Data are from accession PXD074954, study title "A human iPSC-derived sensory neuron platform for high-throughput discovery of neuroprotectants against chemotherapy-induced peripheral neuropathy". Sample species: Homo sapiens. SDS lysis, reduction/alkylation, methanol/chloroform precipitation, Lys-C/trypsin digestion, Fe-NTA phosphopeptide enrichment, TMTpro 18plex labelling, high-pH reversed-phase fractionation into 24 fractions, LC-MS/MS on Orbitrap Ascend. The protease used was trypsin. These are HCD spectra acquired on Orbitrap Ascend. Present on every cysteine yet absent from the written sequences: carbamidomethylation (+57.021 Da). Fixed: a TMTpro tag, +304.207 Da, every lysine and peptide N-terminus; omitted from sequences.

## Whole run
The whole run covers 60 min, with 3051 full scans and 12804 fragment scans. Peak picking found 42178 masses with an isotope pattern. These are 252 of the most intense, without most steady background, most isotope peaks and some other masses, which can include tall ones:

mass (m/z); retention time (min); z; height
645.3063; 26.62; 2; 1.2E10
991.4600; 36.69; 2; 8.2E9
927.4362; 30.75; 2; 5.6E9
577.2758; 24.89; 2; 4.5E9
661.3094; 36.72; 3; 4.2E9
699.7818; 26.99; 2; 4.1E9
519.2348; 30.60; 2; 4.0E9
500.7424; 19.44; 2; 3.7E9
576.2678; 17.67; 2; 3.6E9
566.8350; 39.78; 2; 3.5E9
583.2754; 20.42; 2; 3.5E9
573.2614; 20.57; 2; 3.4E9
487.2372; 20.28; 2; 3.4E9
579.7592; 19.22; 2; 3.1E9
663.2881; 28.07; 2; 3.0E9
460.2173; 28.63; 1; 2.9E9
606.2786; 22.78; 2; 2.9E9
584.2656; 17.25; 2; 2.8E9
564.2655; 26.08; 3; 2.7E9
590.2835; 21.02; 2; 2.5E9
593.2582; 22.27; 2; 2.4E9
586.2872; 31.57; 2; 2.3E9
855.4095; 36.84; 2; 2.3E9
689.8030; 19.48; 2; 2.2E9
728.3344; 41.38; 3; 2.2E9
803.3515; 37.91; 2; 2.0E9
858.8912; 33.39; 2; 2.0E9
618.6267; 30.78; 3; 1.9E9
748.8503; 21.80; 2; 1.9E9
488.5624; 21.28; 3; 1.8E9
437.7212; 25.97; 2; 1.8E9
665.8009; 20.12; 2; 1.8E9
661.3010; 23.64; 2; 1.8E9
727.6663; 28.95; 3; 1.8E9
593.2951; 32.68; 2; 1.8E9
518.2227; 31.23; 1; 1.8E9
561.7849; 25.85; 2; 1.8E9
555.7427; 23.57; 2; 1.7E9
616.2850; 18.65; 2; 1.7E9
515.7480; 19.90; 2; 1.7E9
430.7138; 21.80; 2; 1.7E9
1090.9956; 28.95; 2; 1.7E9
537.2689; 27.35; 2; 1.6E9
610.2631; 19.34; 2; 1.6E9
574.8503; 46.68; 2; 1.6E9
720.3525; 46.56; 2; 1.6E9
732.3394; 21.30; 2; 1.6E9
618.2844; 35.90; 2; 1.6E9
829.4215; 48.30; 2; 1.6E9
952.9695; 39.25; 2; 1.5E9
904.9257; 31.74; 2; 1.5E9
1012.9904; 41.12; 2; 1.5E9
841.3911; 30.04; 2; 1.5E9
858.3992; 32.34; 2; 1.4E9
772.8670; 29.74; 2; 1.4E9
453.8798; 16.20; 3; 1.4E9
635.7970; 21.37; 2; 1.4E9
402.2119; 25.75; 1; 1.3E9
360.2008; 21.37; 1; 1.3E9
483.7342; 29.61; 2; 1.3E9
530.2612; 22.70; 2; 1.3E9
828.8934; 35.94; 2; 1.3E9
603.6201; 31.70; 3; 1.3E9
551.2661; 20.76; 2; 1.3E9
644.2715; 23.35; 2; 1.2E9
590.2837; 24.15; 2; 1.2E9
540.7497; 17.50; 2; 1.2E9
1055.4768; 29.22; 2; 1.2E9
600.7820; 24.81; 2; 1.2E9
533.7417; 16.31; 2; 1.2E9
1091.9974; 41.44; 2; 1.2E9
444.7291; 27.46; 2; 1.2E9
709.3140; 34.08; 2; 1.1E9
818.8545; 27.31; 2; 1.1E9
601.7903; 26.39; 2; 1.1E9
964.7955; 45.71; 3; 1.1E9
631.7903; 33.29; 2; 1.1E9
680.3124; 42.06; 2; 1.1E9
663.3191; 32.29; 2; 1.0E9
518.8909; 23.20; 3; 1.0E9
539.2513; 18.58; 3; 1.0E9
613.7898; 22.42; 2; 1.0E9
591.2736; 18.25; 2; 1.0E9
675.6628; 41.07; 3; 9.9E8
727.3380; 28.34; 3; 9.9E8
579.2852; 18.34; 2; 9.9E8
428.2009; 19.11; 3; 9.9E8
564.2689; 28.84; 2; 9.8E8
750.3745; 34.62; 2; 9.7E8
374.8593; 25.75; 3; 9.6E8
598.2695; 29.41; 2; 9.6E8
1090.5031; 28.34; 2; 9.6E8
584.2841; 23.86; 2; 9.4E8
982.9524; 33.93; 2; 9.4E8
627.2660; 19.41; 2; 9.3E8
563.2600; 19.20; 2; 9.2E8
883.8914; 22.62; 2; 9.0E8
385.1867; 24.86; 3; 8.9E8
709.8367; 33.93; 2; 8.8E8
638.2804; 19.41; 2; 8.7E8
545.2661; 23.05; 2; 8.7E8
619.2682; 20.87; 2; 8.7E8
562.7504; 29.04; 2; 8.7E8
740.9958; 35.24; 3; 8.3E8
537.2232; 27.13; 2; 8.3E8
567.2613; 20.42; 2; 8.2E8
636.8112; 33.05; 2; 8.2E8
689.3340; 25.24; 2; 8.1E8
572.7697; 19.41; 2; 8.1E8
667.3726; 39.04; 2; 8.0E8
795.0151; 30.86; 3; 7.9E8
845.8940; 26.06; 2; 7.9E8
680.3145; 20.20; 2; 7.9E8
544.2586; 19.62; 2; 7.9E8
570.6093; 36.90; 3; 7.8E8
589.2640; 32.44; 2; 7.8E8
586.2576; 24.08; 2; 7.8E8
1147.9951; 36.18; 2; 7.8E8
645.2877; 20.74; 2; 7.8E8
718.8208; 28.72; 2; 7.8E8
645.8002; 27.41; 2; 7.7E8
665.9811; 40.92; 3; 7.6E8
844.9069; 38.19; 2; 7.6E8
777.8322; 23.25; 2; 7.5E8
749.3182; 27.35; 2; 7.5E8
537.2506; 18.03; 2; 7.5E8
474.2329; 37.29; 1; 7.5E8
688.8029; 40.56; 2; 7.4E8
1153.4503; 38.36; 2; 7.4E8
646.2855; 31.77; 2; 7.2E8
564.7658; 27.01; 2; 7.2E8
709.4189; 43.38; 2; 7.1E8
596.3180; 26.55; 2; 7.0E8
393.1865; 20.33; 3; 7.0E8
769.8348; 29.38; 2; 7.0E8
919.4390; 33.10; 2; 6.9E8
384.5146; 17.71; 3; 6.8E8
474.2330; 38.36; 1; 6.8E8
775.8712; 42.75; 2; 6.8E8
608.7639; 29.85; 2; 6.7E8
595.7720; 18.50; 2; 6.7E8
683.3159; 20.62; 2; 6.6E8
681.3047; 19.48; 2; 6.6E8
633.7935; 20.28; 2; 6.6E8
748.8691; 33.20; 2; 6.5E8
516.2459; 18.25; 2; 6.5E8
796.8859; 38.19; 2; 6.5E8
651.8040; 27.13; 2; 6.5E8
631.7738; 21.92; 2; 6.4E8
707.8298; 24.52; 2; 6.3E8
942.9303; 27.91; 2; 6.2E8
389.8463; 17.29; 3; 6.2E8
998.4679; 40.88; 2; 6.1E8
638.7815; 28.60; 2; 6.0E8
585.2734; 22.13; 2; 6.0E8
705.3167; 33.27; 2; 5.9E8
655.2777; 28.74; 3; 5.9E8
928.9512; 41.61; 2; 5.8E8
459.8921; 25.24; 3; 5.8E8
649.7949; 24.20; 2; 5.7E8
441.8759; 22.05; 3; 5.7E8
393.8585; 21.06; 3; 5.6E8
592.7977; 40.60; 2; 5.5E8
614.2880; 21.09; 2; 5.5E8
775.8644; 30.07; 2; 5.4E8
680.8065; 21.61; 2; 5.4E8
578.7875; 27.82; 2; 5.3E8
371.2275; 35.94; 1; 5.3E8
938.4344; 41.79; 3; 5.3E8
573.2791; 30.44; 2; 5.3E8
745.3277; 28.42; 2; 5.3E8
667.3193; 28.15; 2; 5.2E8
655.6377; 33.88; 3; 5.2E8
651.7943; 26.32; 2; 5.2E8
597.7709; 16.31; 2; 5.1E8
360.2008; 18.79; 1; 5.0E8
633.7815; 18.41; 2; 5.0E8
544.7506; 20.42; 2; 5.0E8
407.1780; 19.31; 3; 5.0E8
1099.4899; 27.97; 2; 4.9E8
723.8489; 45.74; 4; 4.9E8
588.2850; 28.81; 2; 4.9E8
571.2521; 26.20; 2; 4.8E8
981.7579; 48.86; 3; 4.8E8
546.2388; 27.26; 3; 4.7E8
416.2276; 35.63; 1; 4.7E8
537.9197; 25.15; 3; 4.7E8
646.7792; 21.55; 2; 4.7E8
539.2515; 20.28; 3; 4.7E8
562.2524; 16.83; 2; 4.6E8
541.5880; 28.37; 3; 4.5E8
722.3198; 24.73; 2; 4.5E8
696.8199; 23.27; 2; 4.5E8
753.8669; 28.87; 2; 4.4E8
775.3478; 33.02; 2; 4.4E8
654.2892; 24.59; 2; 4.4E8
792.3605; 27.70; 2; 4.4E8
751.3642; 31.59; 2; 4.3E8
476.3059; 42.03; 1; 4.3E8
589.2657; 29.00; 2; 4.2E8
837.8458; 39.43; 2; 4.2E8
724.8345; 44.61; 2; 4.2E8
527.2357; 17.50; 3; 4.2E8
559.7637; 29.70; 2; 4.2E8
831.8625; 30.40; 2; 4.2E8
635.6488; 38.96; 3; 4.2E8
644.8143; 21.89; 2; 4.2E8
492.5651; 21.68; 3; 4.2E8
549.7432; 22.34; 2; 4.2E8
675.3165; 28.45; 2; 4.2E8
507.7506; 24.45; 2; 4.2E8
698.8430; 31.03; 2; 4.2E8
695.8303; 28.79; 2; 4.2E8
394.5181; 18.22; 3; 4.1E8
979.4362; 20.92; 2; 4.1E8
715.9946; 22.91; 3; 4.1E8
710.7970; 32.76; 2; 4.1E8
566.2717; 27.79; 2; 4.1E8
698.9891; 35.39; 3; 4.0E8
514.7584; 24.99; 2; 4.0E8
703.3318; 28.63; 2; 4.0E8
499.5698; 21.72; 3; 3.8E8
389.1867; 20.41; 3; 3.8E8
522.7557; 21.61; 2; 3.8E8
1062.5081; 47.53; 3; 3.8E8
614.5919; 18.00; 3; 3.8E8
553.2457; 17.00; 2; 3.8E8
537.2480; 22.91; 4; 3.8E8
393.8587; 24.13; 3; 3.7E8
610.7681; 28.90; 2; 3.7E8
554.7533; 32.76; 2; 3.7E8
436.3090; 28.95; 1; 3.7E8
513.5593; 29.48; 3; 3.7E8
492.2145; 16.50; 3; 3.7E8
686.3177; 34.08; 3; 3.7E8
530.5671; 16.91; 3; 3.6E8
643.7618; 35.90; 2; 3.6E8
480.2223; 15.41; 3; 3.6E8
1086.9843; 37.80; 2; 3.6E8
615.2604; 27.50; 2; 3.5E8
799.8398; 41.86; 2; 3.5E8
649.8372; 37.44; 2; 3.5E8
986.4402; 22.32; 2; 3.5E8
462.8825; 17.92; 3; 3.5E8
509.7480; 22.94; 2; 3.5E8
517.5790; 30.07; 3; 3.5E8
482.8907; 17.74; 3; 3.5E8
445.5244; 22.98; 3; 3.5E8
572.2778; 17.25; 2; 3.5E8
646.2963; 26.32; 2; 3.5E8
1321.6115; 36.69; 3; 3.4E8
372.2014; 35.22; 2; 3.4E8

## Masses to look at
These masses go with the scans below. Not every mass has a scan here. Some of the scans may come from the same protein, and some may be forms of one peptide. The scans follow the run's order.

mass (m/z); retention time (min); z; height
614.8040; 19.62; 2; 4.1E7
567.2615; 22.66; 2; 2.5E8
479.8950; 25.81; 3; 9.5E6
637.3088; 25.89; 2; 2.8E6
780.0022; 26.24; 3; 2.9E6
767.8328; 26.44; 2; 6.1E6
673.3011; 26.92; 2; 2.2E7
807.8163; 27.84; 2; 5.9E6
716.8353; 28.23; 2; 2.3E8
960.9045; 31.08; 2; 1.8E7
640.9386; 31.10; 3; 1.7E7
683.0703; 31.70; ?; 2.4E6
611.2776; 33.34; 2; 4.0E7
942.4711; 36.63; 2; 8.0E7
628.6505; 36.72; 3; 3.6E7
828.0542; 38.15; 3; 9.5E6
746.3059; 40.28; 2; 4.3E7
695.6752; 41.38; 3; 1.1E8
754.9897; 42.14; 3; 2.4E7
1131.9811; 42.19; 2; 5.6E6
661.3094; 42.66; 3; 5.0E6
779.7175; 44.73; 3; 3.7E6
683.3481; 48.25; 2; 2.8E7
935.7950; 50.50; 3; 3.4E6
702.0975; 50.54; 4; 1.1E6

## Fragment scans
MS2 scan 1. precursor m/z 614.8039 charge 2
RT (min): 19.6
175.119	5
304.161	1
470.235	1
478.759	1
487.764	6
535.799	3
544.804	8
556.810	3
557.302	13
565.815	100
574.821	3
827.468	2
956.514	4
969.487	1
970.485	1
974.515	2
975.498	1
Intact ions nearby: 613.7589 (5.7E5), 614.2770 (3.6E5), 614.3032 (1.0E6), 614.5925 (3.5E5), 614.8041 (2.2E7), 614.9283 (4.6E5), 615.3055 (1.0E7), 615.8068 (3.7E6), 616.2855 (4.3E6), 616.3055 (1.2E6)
Leading candidate: ERAPS(+79.97)ER
Chance of being right: 0.99
Fragment matches: 175.12 -> y1, 304.16 -> y2, 470.24 -> y4-H3PO4, 478.76 -> b6-H3PO4^2+, 565.82 -> p-H3PO4^2+, 827.47 -> b5-H3PO4, 956.51 -> b6-H3PO4

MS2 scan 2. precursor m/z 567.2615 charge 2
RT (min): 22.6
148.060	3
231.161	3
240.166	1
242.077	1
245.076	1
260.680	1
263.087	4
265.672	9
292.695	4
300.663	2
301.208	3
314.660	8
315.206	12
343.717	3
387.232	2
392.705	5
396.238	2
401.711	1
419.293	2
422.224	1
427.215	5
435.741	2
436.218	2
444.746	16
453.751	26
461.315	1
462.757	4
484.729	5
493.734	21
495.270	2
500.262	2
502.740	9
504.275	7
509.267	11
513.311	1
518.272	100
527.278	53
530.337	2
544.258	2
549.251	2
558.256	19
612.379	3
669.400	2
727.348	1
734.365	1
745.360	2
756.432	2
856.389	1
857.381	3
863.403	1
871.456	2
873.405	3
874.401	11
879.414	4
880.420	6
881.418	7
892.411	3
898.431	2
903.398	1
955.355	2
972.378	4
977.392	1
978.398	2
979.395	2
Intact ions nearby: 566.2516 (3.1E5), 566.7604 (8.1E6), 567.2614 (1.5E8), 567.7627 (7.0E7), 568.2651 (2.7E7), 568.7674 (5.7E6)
Leading candidate: RS(+79.97)VGSDE
Chance of being right: 0.99
Fragment matches: 148.06 -> y1, 245.08 -> y2-H2O, 263.09 -> y2, 343.72 -> b4-H3PO4^2+, 387.23 -> b5-H3PO4^2+, 392.71 -> b4^2+, 427.22 -> b5-H2O^2+, 436.22 -> b5^2+, 444.75 -> b6-H3PO4^2+, 461.32 -> b1, 484.73 -> b6-H2O^2+, 493.73 -> b6^2+, 518.27 -> p-H3PO4^2+, 530.34 -> b2-H3PO4, 558.26 -> p-H2O^2+

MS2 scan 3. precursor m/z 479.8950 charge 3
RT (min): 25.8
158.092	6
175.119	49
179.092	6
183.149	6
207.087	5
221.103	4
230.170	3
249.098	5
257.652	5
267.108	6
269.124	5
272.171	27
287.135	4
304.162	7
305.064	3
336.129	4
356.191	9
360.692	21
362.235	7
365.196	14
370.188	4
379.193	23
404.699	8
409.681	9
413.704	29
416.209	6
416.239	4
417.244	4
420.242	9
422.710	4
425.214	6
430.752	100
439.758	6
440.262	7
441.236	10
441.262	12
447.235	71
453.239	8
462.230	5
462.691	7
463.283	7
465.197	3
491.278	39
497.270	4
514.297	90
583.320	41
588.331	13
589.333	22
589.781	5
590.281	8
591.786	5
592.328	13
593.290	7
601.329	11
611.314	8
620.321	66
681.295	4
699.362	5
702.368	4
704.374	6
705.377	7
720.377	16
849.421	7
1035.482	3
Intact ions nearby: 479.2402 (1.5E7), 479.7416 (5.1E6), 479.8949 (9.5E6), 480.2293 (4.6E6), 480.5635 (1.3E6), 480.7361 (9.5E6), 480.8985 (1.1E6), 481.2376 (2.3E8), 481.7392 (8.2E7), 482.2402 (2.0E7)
Leading candidate: GEEHS(+79.97)PLER
Chance of being right: 0.99
Fragment matches: 158.09 -> y1-NH3, 175.12 -> y1, 249.10 -> internal-EH-H2O, 257.65 -> y4^2+, 267.11 -> internal-EH, 287.14 -> y2-NH3, 304.16 -> y2, 305.06 -> internal-HS(+79.97), 360.69 -> y6-H3PO4^2+, 362.24 -> b1, 370.19 -> b4-H2O^2+, 379.19 -> b4^2+, 409.68 -> y6^2+, 413.70 -> b5-H3PO4^2+, 417.24 -> y3, 425.21 -> y7-H3PO4^2+, 447.24 -> p-H3PO4^3+, 462.23 -> b6-H3PO4^2+, 462.69 -> b5^2+, 463.28 -> a2, 465.20 -> y7-H2O^2+, 491.28 -> b2, 497.27 -> y4-NH3, 514.30 -> y4, 583.32 -> y5-H3PO4, 592.33 -> a3, 620.32 -> b3, 681.30 -> y5, 720.38 -> y6-H3PO4, 849.42 -> y7-H3PO4

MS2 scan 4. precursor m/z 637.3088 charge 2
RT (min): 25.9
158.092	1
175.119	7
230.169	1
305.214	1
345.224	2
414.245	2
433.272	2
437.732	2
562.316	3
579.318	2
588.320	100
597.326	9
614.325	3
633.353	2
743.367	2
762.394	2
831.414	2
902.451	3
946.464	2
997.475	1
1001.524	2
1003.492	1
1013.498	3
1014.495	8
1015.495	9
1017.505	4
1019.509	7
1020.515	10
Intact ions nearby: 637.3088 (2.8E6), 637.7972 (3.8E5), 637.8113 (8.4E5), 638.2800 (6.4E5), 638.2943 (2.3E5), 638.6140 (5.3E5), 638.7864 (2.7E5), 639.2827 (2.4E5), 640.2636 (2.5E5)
Leading candidate: QEAES(+79.97)AVR
Chance of being right: 0.99
Fragment matches: 158.09 -> y1-NH3, 175.12 -> y1, 305.21 -> intact tag, 345.22 -> y3, 414.25 -> y4-H3PO4, 433.27 -> b1, 562.32 -> b2, 588.32 -> p-H3PO4^2+, 614.33 -> y6-H3PO4, 633.35 -> b3, 743.37 -> y7-H3PO4, 762.39 -> b4, 831.41 -> b5-H3PO4, 902.45 -> b6-H3PO4, 1001.52 -> b7-H3PO4

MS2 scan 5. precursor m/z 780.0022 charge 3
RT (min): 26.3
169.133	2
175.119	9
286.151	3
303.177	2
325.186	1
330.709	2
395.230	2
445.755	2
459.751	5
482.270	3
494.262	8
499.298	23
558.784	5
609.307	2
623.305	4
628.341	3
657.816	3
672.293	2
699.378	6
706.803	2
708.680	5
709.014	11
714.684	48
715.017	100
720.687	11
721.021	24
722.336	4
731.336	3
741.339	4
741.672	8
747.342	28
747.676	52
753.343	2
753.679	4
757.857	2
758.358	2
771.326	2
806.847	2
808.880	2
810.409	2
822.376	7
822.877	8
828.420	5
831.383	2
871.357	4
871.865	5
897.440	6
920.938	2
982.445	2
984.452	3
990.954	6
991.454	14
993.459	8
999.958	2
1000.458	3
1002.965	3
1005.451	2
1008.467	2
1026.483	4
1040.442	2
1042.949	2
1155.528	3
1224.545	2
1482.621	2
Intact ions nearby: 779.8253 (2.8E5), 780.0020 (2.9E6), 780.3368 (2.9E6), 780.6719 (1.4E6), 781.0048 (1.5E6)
Leading candidate: QAREES(+79.97)EES(+79.97)EAEPVQR
Chance of being right: 0.99
Fragment matches: 175.12 -> y1, 286.15 -> y2-NH3, 303.18 -> y2, 325.19 -> internal-PVQ, 330.71 -> b3^2+, 395.23 -> b4^2+, 459.75 -> b5^2+, 482.27 -> y4-NH3, 494.26 -> b6-H3PO4^2+, 499.30 -> y4, 558.78 -> b7-H3PO4^2+, 623.31 -> b8-H3PO4^2+, 628.34 -> y5, 672.29 -> b8^2+, 699.38 -> y6, 706.80 -> b9-H3PO4^2+, 747.34 -> p-H3PO4^3+, 747.68 -> p-H3PO4^3+ M+1, 771.33 -> b10-H3PO4^2+, 806.85 -> b11-H3PO4^2+, 810.41 -> y7-H2O, 828.42 -> y7, 871.36 -> b12-H3PO4^2+, 871.87 -> b12-H3PO4^2+ M+1, 897.44 -> y8-H3PO4, 1026.48 -> y9-H3PO4, 1155.53 -> y10-H3PO4

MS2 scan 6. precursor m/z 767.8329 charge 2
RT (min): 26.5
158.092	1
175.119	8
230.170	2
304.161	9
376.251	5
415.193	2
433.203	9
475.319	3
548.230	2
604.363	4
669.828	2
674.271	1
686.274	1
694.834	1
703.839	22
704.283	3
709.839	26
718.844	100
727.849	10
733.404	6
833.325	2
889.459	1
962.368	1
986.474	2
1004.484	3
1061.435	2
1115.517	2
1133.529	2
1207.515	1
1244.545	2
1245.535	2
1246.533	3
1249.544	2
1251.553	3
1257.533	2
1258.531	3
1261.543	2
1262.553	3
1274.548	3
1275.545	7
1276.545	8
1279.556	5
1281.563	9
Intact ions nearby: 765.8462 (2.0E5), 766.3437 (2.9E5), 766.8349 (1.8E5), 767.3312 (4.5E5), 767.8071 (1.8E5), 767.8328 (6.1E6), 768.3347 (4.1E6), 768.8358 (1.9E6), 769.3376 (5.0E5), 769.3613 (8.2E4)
Leading candidate: AVEESS(+79.97)DEER
Chance of being right: 0.55
Alternatives: AVEES(+79.97)SDEER [0.45]
The fragments leave the site open.
Fragment matches under the best match: 158.09 -> y1-NH3, 175.12 -> y1, 304.16 -> y2, 376.25 -> b1, 415.19 -> y3-H2O, 433.20 -> y3, 475.32 -> b2, 548.23 -> y4, 604.36 -> b3, 704.28 -> y6-H3PO4, 718.84 -> p-H3PO4^2+, 733.40 -> b4, 833.33 -> y7-H3PO4, 889.46 -> b6-H3PO4, 962.37 -> y8-H3PO4, 1004.48 -> b7-H3PO4, 1061.44 -> y9-H3PO4, 1133.53 -> b8-H3PO4

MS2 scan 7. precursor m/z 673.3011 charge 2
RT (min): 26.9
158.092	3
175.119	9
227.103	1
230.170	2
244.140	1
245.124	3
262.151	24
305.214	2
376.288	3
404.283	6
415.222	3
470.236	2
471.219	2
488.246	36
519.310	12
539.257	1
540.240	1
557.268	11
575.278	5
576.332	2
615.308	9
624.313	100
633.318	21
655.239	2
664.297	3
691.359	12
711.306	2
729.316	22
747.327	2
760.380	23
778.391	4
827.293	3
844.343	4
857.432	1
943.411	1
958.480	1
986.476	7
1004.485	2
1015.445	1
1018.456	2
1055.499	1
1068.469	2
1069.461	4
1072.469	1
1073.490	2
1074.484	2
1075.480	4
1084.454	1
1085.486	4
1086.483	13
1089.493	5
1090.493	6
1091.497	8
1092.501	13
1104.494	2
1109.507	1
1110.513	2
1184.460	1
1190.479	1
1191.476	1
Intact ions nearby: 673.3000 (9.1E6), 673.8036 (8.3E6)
Leading candidate: VDGDS(+79.97)PESR
Chance of being right: 0.99
Fragment matches: 158.09 -> y1-NH3, 175.12 -> y1, 227.10 -> internal-PE, 244.14 -> y2-H2O, 245.12 -> y2-NH3, 262.15 -> y2, 305.21 -> intact tag, 376.29 -> a1, 404.28 -> b1, 470.24 -> y4-H2O, 471.22 -> y4-NH3, 488.25 -> y4, 519.31 -> b2, 557.27 -> y5-H3PO4, 576.33 -> b3, 624.31 -> p-H3PO4^2+, 655.24 -> y5, 664.30 -> p-H2O^2+, 691.36 -> b4, 729.32 -> y7-H3PO4, 760.38 -> b5-H3PO4, 827.29 -> y7, 844.34 -> y8-H3PO4, 857.43 -> b6-H3PO4, 986.48 -> b7-H3PO4, 1084.45 -> b7

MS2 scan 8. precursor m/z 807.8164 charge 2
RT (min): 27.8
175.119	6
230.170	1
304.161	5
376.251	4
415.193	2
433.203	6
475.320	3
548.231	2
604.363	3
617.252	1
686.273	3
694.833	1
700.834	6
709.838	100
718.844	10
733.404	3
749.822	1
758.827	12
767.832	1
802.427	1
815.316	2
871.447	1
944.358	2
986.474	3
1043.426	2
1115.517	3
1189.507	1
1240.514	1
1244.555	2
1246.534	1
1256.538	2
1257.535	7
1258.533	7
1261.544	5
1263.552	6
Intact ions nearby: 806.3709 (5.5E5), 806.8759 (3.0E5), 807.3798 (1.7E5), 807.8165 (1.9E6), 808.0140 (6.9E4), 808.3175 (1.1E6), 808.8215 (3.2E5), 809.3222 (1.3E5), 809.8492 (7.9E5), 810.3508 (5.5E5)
Leading candidate: AVEES(+79.97)S(+79.97)DEER
Chance of being right: 0.99
Fragment matches: 175.12 -> y1, 304.16 -> y2, 376.25 -> b1, 415.19 -> y3-H2O, 433.20 -> y3, 475.32 -> b2, 548.23 -> y4, 604.36 -> b3, 617.25 -> y5-H3PO4, 733.40 -> b4, 758.83 -> p-H3PO4^2+, 802.43 -> b5-H3PO4

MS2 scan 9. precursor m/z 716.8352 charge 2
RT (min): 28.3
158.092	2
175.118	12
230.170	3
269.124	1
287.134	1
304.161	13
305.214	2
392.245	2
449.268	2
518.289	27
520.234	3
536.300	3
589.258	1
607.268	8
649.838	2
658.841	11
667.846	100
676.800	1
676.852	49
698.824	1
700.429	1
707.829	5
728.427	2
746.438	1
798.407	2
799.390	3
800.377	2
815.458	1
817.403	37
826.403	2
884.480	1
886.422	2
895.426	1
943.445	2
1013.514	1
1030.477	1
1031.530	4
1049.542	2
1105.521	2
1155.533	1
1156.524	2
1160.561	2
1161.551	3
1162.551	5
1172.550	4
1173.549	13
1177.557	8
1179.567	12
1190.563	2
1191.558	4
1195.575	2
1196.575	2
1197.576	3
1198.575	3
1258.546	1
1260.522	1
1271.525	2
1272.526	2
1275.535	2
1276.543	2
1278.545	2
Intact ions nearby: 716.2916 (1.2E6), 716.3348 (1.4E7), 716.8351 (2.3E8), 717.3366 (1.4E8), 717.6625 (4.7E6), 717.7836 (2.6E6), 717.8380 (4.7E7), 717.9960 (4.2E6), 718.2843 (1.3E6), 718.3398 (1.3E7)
Leading candidate: SGS(+79.97)PISSEER
Chance of being right: 0.99
Fragment matches: 158.09 -> y1-NH3, 175.12 -> y1, 287.13 -> y2-NH3, 304.16 -> y2, 305.21 -> intact tag, 392.25 -> b1, 449.27 -> b2, 518.29 -> b3-H3PO4, 520.23 -> y4, 589.26 -> y5-H2O, 607.27 -> y5, 667.85 -> p-H3PO4^2+, 707.83 -> p-H2O^2+, 728.43 -> b5-H3PO4, 798.41 -> a5, 799.39 -> y7-H2O, 800.38 -> y7-NH3, 815.46 -> b6-H3PO4, 817.40 -> y7, 826.40 -> b5, 886.42 -> y8-H3PO4, 895.43 -> b6-H2O, 943.45 -> y9-H3PO4, 1031.53 -> b8-H3PO4, 1160.56 -> b9-H3PO4, 1258.55 -> b9

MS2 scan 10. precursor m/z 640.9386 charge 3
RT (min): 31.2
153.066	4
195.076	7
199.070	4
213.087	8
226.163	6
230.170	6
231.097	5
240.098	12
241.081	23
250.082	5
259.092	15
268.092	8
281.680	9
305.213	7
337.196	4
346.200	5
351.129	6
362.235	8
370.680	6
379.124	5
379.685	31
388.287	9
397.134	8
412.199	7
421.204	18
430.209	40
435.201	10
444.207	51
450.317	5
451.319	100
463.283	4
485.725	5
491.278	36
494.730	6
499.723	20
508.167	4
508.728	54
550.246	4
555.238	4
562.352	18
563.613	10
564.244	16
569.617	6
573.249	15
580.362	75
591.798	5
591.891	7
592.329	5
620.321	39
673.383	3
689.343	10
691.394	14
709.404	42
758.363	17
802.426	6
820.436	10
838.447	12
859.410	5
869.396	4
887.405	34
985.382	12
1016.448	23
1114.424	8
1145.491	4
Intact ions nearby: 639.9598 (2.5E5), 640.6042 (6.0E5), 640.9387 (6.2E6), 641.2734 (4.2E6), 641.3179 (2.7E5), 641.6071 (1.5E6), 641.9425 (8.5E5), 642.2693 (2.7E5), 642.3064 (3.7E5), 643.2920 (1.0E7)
Leading candidate: GEES(+79.97)S(+79.97)EEEEK
Chance of being right: 0.99
Fragment matches: 226.16 -> y1^2+, 231.10 -> internal-EE-CO, 241.08 -> internal-EE-H2O, 259.09 -> internal-EE, 281.68 -> y2-H2O^2+, 305.21 -> intact tag, 346.20 -> y3-H2O^2+, 362.24 -> b1, 451.32 -> y1, 463.28 -> a2, 491.28 -> b2, 562.35 -> y2-H2O, 580.36 -> y2, 592.33 -> a3, 620.32 -> b3, 689.34 -> b4-H3PO4, 691.39 -> y3-H2O, 709.40 -> y3, 820.44 -> y4-H2O, 838.45 -> y4, 985.38 -> b6-H3PO4, 1114.42 -> b7-H3PO4

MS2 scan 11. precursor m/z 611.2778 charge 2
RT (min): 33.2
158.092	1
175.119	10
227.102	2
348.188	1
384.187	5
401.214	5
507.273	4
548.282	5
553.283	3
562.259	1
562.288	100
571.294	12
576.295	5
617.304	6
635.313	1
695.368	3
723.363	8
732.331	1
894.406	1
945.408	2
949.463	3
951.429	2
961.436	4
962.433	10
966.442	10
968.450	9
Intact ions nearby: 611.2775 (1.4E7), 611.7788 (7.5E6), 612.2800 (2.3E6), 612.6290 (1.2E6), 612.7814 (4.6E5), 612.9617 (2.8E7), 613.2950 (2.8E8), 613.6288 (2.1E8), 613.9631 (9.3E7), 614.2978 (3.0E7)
Leading candidate: SDS(+79.97)FPER
Chance of being right: 0.98
Fragment matches: 158.09 -> y1-NH3, 175.12 -> y1, 227.10 -> internal-PE, 384.19 -> y3-NH3, 401.21 -> y3, 507.27 -> b2, 548.28 -> y4, 562.29 -> p-H3PO4^2+, 576.30 -> b3-H3PO4, 617.30 -> y5-H3PO4, 723.36 -> b4-H3PO4, 732.33 -> y6-H3PO4, 949.46 -> b6-H3PO4

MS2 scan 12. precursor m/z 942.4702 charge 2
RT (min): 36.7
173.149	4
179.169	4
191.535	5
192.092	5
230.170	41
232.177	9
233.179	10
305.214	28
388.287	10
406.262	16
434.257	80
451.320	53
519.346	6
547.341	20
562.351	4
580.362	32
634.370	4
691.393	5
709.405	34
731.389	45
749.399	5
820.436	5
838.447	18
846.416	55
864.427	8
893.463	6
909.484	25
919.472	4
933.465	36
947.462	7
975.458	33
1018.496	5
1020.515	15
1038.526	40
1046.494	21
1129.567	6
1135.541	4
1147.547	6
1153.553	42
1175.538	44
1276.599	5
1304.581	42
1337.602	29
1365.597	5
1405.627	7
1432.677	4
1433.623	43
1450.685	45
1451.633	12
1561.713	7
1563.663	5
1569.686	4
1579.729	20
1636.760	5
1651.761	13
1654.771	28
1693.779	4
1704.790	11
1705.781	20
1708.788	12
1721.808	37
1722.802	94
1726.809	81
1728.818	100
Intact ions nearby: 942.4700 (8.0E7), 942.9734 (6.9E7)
Leading candidate: EIS(-18.01)DDEAEEEK
Chance of being right: 0.35
Alternatives: EISDD(-18.01)EAEEEK [0.30]; EISD(-18.01)DEAEEEK [0.25]
The fragments leave the site open.
Fragment matches under the best match: 305.21 -> intact tag, 406.26 -> a1, 434.26 -> b1, 451.32 -> y1, 519.35 -> a2, 547.34 -> b2, 562.35 -> y2-H2O, 580.36 -> y2, 691.39 -> y3-H2O, 709.41 -> y3, 731.39 -> b4, 820.44 -> y4-H2O, 838.45 -> y4, 846.42 -> b5, 909.48 -> y5, 933.47 -> p-H2O^2+, 947.46 -> a6, 975.46 -> b6, 1018.50 -> a7, 1020.52 -> y6-H2O, 1038.53 -> y6, 1046.49 -> b7, 1135.54 -> y7-H2O, 1147.55 -> a8, 1153.55 -> y7, 1175.54 -> b8, 1304.58 -> b9, 1337.60 -> y9, 1405.63 -> a10, 1432.68 -> y10-H2O, 1433.62 -> b10, 1450.69 -> y10

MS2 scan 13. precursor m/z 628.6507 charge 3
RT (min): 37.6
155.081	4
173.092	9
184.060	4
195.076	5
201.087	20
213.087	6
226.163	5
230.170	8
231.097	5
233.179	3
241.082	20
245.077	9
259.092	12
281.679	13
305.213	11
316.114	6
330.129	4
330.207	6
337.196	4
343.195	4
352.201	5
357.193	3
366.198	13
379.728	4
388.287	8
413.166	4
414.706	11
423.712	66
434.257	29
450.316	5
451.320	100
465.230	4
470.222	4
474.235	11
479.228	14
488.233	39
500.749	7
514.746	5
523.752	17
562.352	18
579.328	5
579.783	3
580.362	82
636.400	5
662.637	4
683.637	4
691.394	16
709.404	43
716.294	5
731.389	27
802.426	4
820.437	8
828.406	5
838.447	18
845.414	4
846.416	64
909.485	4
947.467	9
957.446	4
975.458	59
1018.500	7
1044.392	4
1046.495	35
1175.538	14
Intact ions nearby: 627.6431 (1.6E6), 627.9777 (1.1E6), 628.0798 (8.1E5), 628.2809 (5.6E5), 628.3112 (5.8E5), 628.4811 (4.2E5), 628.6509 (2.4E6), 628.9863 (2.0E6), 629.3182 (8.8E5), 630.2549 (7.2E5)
Leading candidate: EIS(-18.01)DDEAEEEK
Chance of being right: 0.80
Alternatives: EISD(-18.01)DEAEEEK [0.05]; other [0.15]
The fragments leave the site open.
Fragment matches under the best match: 173.09 -> internal-EA-CO, 201.09 -> internal-EA, 226.16 -> y1^2+, 231.10 -> internal-EE-CO, 241.08 -> internal-EE-H2O, 245.08 -> internal-DE, 259.09 -> internal-EE, 281.68 -> y2-H2O^2+, 305.21 -> intact tag, 316.11 -> internal-DEA, 330.13 -> internal-EAE, 413.17 -> internal-IS(-18.01)DD, 434.26 -> b1, 451.32 -> y1, 562.35 -> y2-H2O, 580.36 -> y2, 691.39 -> y3-H2O, 709.40 -> y3, 731.39 -> b4, 820.44 -> y4-H2O, 828.41 -> b5-H2O, 838.45 -> y4, 846.42 -> b5, 909.49 -> y5, 947.47 -> a6, 957.45 -> b6-H2O, 975.46 -> b6, 1018.50 -> a7, 1046.50 -> b7, 1175.54 -> b8

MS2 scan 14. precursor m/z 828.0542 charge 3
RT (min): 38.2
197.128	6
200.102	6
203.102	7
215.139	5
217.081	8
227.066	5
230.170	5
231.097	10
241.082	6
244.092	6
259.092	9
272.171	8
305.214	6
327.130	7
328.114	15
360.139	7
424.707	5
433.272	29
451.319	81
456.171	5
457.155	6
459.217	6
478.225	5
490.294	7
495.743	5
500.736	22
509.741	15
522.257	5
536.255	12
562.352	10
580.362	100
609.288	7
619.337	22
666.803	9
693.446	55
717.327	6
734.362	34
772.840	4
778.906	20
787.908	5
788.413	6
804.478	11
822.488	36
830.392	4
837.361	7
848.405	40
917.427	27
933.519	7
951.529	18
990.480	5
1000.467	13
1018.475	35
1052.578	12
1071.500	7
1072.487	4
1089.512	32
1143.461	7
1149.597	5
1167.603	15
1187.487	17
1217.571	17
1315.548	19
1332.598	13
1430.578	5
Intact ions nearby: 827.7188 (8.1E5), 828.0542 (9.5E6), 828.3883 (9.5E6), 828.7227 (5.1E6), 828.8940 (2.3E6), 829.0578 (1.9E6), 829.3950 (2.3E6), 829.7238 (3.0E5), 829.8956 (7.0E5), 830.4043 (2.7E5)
Leading candidate: QGEDNS(+79.97)TAQDTEELEK
Chance of being right: 0.95
Fragment matches: 200.10 -> internal-AQ, 203.10 -> internal-TE-CO, 217.08 -> internal-DT, 231.10 -> internal-TE, 241.08 -> internal-EE-H2O, 244.09 -> internal-QD, 259.09 -> internal-EE, 305.21 -> intact tag, 360.14 -> internal-TEE, 433.27 -> b1, 451.32 -> y1, 490.29 -> b2, 562.35 -> y2-H2O, 580.36 -> y2, 619.34 -> b3, 693.45 -> y3, 734.36 -> b4, 804.48 -> y4-H2O, 822.49 -> y4, 830.39 -> b5-H2O, 848.41 -> b5, 917.43 -> b6-H3PO4, 933.52 -> y5-H2O, 951.53 -> y5, 1018.48 -> b7-H3PO4, 1052.58 -> y6, 1089.51 -> b8-H3PO4, 1149.60 -> y7-H2O, 1167.60 -> y7, 1187.49 -> b8, 1217.57 -> b9-H3PO4, 1315.55 -> b9, 1332.60 -> b10-H3PO4, 1430.58 -> b10

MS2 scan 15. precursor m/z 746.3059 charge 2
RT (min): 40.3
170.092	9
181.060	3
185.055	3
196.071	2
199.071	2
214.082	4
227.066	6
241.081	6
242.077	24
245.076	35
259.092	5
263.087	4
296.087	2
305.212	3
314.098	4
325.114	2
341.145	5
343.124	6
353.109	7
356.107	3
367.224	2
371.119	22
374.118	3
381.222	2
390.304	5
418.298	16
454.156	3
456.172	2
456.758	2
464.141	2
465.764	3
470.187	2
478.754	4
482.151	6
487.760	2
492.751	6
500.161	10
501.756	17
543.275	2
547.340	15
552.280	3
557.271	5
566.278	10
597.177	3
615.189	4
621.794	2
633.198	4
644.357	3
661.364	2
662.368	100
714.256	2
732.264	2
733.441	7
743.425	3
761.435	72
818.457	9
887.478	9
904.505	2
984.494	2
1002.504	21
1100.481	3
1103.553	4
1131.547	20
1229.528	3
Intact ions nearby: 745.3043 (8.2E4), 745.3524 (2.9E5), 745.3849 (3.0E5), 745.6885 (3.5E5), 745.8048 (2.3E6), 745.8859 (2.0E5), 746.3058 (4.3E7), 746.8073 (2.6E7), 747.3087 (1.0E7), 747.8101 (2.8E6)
Leading candidate: IEDVGS(+79.97)DEED
Chance of being right: 0.99
Fragment matches: 241.08 -> internal-EE-H2O, 245.08 -> y2-H2O, 259.09 -> internal-EE, 263.09 -> y2, 305.21 -> intact tag, 374.12 -> y3-H2O, 390.30 -> a1, 418.30 -> b1, 547.34 -> b2, 633.20 -> y6-H3PO4, 644.36 -> b3-H2O, 662.37 -> b3, 732.26 -> y7-H3PO4, 733.44 -> a4, 743.43 -> b4-H2O, 761.44 -> b4, 818.46 -> b5, 887.48 -> b6-H3PO4, 1002.50 -> b7-H3PO4, 1100.48 -> b7, 1131.55 -> b8-H3PO4, 1229.53 -> b8

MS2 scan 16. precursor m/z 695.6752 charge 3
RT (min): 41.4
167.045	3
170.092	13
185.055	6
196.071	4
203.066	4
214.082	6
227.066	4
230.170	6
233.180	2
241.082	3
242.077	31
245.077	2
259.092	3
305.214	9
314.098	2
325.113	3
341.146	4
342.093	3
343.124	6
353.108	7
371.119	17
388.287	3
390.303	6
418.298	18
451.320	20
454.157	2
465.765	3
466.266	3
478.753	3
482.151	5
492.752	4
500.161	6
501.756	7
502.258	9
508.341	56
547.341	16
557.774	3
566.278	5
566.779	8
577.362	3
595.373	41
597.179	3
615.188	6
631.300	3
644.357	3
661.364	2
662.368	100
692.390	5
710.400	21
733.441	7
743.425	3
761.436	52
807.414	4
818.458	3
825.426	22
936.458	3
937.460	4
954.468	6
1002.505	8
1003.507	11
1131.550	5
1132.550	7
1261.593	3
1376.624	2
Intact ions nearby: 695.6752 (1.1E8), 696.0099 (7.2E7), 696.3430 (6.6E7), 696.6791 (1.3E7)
Against scan 15, this peptide measures about 593.41 Da heavier. Shared peaks include that scan's b1, b2, b3, b4 and b5.
Leading candidate: IEDVGS(-18.01)DEEDDSGK
Chance of being right: 0.80
Alternatives: IEDVGSD(-18.01)EEDDSGK [0.10]
The fragments leave the site open.
Fragment matches under the best match: 167.05 -> internal-S(-18.01)D-H2O, 185.06 -> internal-S(-18.01)D, 203.07 -> internal-DS, 227.07 -> internal-ED-H2O, 241.08 -> internal-EE-H2O, 242.08 -> internal-GS(-18.01)D, 245.08 -> internal-ED, 259.09 -> internal-EE, 305.21 -> intact tag, 314.10 -> internal-S(-18.01)DE, 341.15 -> internal-DVGS(-18.01), 371.12 -> internal-GS(-18.01)DE, 390.30 -> a1, 418.30 -> b1, 451.32 -> y1, 508.34 -> y2, 547.34 -> b2, 577.36 -> y3-H2O, 595.37 -> y3, 644.36 -> b3-H2O, 662.37 -> b3, 692.39 -> y4-H2O, 710.40 -> y4, 733.44 -> a4, 743.43 -> b4-H2O, 761.44 -> b4, 807.41 -> y5-H2O, 818.46 -> b5, 825.43 -> y5, 936.46 -> y6-H2O, 954.47 -> y6, 1002.51 -> b7, 1131.55 -> b8, 1132.55 -> b8 M+1

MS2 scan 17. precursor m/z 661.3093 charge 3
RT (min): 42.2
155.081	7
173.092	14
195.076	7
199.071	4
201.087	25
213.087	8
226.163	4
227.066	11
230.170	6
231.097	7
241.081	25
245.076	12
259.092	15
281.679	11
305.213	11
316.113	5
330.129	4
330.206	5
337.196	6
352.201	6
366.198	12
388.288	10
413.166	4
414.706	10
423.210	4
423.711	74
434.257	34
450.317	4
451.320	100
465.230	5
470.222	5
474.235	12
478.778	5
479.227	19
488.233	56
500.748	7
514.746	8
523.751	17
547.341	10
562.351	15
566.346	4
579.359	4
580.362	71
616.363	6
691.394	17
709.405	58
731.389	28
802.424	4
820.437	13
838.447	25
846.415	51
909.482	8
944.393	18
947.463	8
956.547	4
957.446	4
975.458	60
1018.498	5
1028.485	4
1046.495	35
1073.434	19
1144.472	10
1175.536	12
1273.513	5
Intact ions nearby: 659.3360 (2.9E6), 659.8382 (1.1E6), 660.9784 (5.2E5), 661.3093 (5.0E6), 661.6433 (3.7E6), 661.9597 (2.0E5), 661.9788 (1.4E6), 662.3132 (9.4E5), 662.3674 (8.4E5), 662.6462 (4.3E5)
Leading candidate: EIS(+79.97)DDEAEEEK
Chance of being right: 0.99
Fragment matches: 173.09 -> internal-EA-CO, 201.09 -> internal-EA, 226.16 -> y1^2+, 227.07 -> internal-DE-H2O, 231.10 -> internal-EE-CO, 241.08 -> internal-EE-H2O, 245.08 -> internal-DE, 259.09 -> internal-EE, 281.68 -> y2-H2O^2+, 305.21 -> intact tag, 316.11 -> internal-DEA, 330.13 -> internal-EAE, 434.26 -> b1, 451.32 -> y1, 547.34 -> b2, 562.35 -> y2-H2O, 580.36 -> y2, 616.36 -> b3-H3PO4, 691.39 -> y3-H2O, 709.41 -> y3, 731.39 -> b4-H3PO4, 820.44 -> y4-H2O, 838.45 -> y4, 846.42 -> b5-H3PO4, 909.48 -> y5, 944.39 -> b5, 975.46 -> b6-H3PO4, 1046.50 -> b7-H3PO4, 1073.43 -> b6, 1144.47 -> b7, 1175.54 -> b8-H3PO4, 1273.51 -> b8

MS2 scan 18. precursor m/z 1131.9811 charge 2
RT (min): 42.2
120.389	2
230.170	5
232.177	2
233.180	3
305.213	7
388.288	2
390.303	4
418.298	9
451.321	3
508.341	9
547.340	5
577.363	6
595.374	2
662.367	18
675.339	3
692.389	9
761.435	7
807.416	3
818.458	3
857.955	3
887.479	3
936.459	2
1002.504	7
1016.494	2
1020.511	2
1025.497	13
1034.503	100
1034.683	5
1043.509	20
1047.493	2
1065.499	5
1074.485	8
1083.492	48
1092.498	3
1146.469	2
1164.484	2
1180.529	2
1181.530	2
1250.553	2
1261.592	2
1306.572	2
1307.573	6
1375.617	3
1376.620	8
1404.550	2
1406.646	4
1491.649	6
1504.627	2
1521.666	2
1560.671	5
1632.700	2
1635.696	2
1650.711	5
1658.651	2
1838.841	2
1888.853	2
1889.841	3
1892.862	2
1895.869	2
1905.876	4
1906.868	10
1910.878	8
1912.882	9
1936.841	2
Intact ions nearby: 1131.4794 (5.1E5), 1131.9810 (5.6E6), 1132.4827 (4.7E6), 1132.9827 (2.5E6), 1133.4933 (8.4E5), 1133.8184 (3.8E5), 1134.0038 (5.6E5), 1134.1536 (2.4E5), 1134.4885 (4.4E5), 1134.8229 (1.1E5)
Compared with scan 15, the neutral mass is about 771.35 Da heavier. Shared peaks include scan 15's b1, b2, b3, b4 and b5.
Leading candidate: IEDVGS(+79.97)DEEDDS(+79.97)GK
Chance of being right: 0.99
Fragment matches: 305.21 -> intact tag, 390.30 -> a1, 418.30 -> b1, 451.32 -> y1, 508.34 -> y2, 547.34 -> b2, 577.36 -> y3-H3PO4, 662.37 -> b3, 675.34 -> y3, 692.39 -> y4-H3PO4, 761.44 -> b4, 807.42 -> y5-H3PO4, 818.46 -> b5, 887.48 -> b6-H3PO4, 936.46 -> y6-H3PO4, 1002.50 -> b7-H3PO4, 1065.50 -> y7-H3PO4, 1180.53 -> y8-H3PO4, 1181.53 -> y8-H3PO4 M+1, 1375.62 -> b10-H3PO4, 1404.55 -> y10-H3PO4

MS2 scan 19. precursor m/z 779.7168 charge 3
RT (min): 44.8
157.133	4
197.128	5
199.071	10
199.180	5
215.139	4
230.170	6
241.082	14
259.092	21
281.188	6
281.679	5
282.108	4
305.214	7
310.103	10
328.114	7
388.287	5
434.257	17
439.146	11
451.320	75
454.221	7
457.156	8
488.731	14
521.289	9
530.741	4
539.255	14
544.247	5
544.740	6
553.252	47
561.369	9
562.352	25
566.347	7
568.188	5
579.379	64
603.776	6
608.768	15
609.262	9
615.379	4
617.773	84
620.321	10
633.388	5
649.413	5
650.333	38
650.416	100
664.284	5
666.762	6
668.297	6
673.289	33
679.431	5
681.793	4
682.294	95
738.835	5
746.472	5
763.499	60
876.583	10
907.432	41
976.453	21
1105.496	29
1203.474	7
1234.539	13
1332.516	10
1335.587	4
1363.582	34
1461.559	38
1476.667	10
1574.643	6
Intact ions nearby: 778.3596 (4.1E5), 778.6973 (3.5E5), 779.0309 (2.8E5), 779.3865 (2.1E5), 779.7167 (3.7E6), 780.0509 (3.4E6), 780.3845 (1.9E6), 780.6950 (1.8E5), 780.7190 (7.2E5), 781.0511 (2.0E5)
Leading candidate: ESEQES(+79.97)EEEILAQK
Chance of being right: 0.99
Fragment matches: 241.08 -> internal-EE-H2O, 259.09 -> internal-EE, 281.68 -> y2-NH3^2+, 305.21 -> intact tag, 434.26 -> b1, 451.32 -> y1, 521.29 -> b2, 561.37 -> y2-H2O, 562.35 -> y2-NH3, 579.38 -> y2, 633.39 -> y3-NH3, 650.33 -> b3, 650.42 -> y3, 746.47 -> y4-NH3, 763.50 -> y4, 876.58 -> y5, 907.43 -> b5, 976.45 -> b6-H3PO4, 1105.50 -> b7-H3PO4, 1203.47 -> b7, 1234.54 -> b8-H3PO4, 1332.52 -> b8, 1363.58 -> b9-H3PO4, 1461.56 -> b9, 1476.67 -> b10-H3PO4, 1574.64 -> b10

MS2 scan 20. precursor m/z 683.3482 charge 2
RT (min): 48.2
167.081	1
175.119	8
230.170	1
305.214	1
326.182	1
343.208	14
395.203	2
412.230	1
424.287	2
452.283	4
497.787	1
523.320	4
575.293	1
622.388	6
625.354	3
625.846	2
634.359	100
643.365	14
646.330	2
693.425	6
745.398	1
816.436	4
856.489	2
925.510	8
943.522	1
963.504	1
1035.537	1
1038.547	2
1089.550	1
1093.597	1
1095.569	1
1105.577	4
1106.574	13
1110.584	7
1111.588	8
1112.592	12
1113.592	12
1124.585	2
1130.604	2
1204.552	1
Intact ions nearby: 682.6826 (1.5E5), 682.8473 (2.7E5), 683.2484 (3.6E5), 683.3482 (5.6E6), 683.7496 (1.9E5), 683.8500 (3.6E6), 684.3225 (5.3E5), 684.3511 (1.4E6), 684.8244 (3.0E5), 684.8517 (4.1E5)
Leading candidate: FAVAYS(+79.97)PAR
Chance of being right: 0.99
Fragment matches: 175.12 -> y1, 305.21 -> intact tag, 326.18 -> y3-NH3, 343.21 -> y3, 412.23 -> y4-H3PO4, 424.29 -> a1, 452.28 -> b1, 523.32 -> b2, 575.29 -> y5-H3PO4, 622.39 -> b3, 634.36 -> p-H3PO4^2+, 646.33 -> y6-H3PO4, 693.43 -> b4, 745.40 -> y7-H3PO4, 816.44 -> y8-H3PO4, 856.49 -> b5, 925.51 -> b6-H3PO4, 1093.60 -> b8-H3PO4

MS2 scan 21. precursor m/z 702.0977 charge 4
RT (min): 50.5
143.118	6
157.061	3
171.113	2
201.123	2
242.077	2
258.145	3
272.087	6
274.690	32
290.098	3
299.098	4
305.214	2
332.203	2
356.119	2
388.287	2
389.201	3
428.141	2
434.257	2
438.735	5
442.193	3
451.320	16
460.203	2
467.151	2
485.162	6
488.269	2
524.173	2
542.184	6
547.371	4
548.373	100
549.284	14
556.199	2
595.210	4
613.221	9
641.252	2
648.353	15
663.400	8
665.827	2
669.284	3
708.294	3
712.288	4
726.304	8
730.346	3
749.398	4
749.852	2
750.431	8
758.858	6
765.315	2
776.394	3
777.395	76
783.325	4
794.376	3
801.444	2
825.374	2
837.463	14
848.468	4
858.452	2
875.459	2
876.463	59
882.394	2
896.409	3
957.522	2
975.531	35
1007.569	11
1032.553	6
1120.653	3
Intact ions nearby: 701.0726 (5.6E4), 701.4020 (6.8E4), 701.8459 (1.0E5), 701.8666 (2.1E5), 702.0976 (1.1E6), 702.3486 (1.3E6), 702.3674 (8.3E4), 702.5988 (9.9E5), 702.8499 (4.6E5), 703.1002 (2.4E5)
Leading candidate: EDVEVVGGS(+79.97)DGEGAIGLSSDPK
Chance of being right: 0.99
Fragment matches: 143.12 -> internal-IG-CO, 171.11 -> internal-IG, 201.12 -> internal-LS, 258.15 -> internal-GLS, 272.09 -> internal-SSD-H2O, 274.69 -> y2^2+, 290.10 -> internal-SSD, 305.21 -> intact tag, 332.20 -> y3^2+, 434.26 -> b1, 451.32 -> y1, 548.37 -> y2, 549.28 -> b2, 648.35 -> b3, 663.40 -> y3, 749.40 -> a4, 750.43 -> y4, 777.40 -> b4, 837.46 -> y5, 848.47 -> a5, 858.45 -> b5-H2O, 876.46 -> b5, 957.52 -> b6-H2O, 975.53 -> b6, 1007.57 -> y7, 1032.55 -> b7, 1120.65 -> y8

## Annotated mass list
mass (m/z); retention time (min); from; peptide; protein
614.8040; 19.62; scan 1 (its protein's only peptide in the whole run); ERAPS(+79.97)ER; DVL3 (rests on one peptide)
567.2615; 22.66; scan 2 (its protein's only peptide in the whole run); RS(+79.97)VGSDE; SSR1 (rests on one peptide)
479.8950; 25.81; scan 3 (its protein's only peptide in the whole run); GEEHS(+79.97)PLER; CACNB3 (rests on one peptide)
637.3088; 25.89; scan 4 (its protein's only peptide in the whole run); QEAES(+79.97)AVR; DNAJC11 (rests on one peptide)
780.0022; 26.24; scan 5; QAREES(+79.97)EES(+79.97)EAEPVQR; HIRIP3
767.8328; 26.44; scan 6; AVEESS(+79.97)DEER (site uncertain); HIRIP3
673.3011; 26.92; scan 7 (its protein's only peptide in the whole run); VDGDS(+79.97)PESR; ITGB4 (rests on one peptide)
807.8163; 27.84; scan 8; AVEES(+79.97)S(+79.97)DEER; HIRIP3
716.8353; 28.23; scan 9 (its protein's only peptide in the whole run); SGS(+79.97)PISSEER; POLR2M (rests on one peptide)
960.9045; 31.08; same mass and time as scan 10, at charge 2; GEES(+79.97)S(+79.97)EEEEK; HIRIP3
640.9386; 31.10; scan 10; GEES(+79.97)S(+79.97)EEEEK; HIRIP3
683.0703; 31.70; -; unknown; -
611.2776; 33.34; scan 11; SDS(+79.97)FPER; NELFE
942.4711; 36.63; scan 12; EIS(-18.01)DDEAEEEK (site uncertain); HSP90AB1 (or a close relative)
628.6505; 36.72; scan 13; EIS(-18.01)DDEAEEEK (site uncertain); HSP90AB1 (or a close relative)
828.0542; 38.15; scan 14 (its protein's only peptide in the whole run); QGEDNS(+79.97)TAQDTEELEK; MTDH (rests on one peptide)
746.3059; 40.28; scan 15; IEDVGS(+79.97)DEED; HSP90AB1 (or a close relative)
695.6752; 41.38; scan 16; IEDVGS(-18.01)DEEDDSGK (site uncertain); HSP90AB1 (or a close relative)
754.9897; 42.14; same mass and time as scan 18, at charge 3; IEDVGS(+79.97)DEEDDS(+79.97)GK; HSP90AB1 (or a close relative)
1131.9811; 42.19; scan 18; IEDVGS(+79.97)DEEDDS(+79.97)GK; HSP90AB1 (or a close relative)
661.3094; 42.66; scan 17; EIS(+79.97)DDEAEEEK; HSP90AB1 (or a close relative)
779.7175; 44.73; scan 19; ESEQES(+79.97)EEEILAQK; HIRIP3
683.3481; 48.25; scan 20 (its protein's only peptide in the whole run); FAVAYS(+79.97)PAR; PLD2 (rests on one peptide)
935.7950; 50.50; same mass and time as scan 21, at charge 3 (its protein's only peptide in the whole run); EDVEVVGGS(+79.97)DGEGAIGLSSDPK; CDC26 (rests on one peptide)
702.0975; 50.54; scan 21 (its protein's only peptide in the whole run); EDVEVVGGS(+79.97)DGEGAIGLSSDPK; CDC26 (rests on one peptide)

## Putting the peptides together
- Scans 5, 6, 8, 10 and 19: 4 peptides of HIRA-interacting protein 3 (HIRIP3, Q9BW71). These scans cover residues 138-147, 156-165, 191-206 and 222-235 of its 556 residues.
- Scans 12, 13, 15, 16, 17 and 18: 3 peptides of Heat shock protein HSP 90-beta (HSP90AB1, P08238). These scans cover residues 224-234 and 250-263 of its 724 residues. Each could also come from a close relative.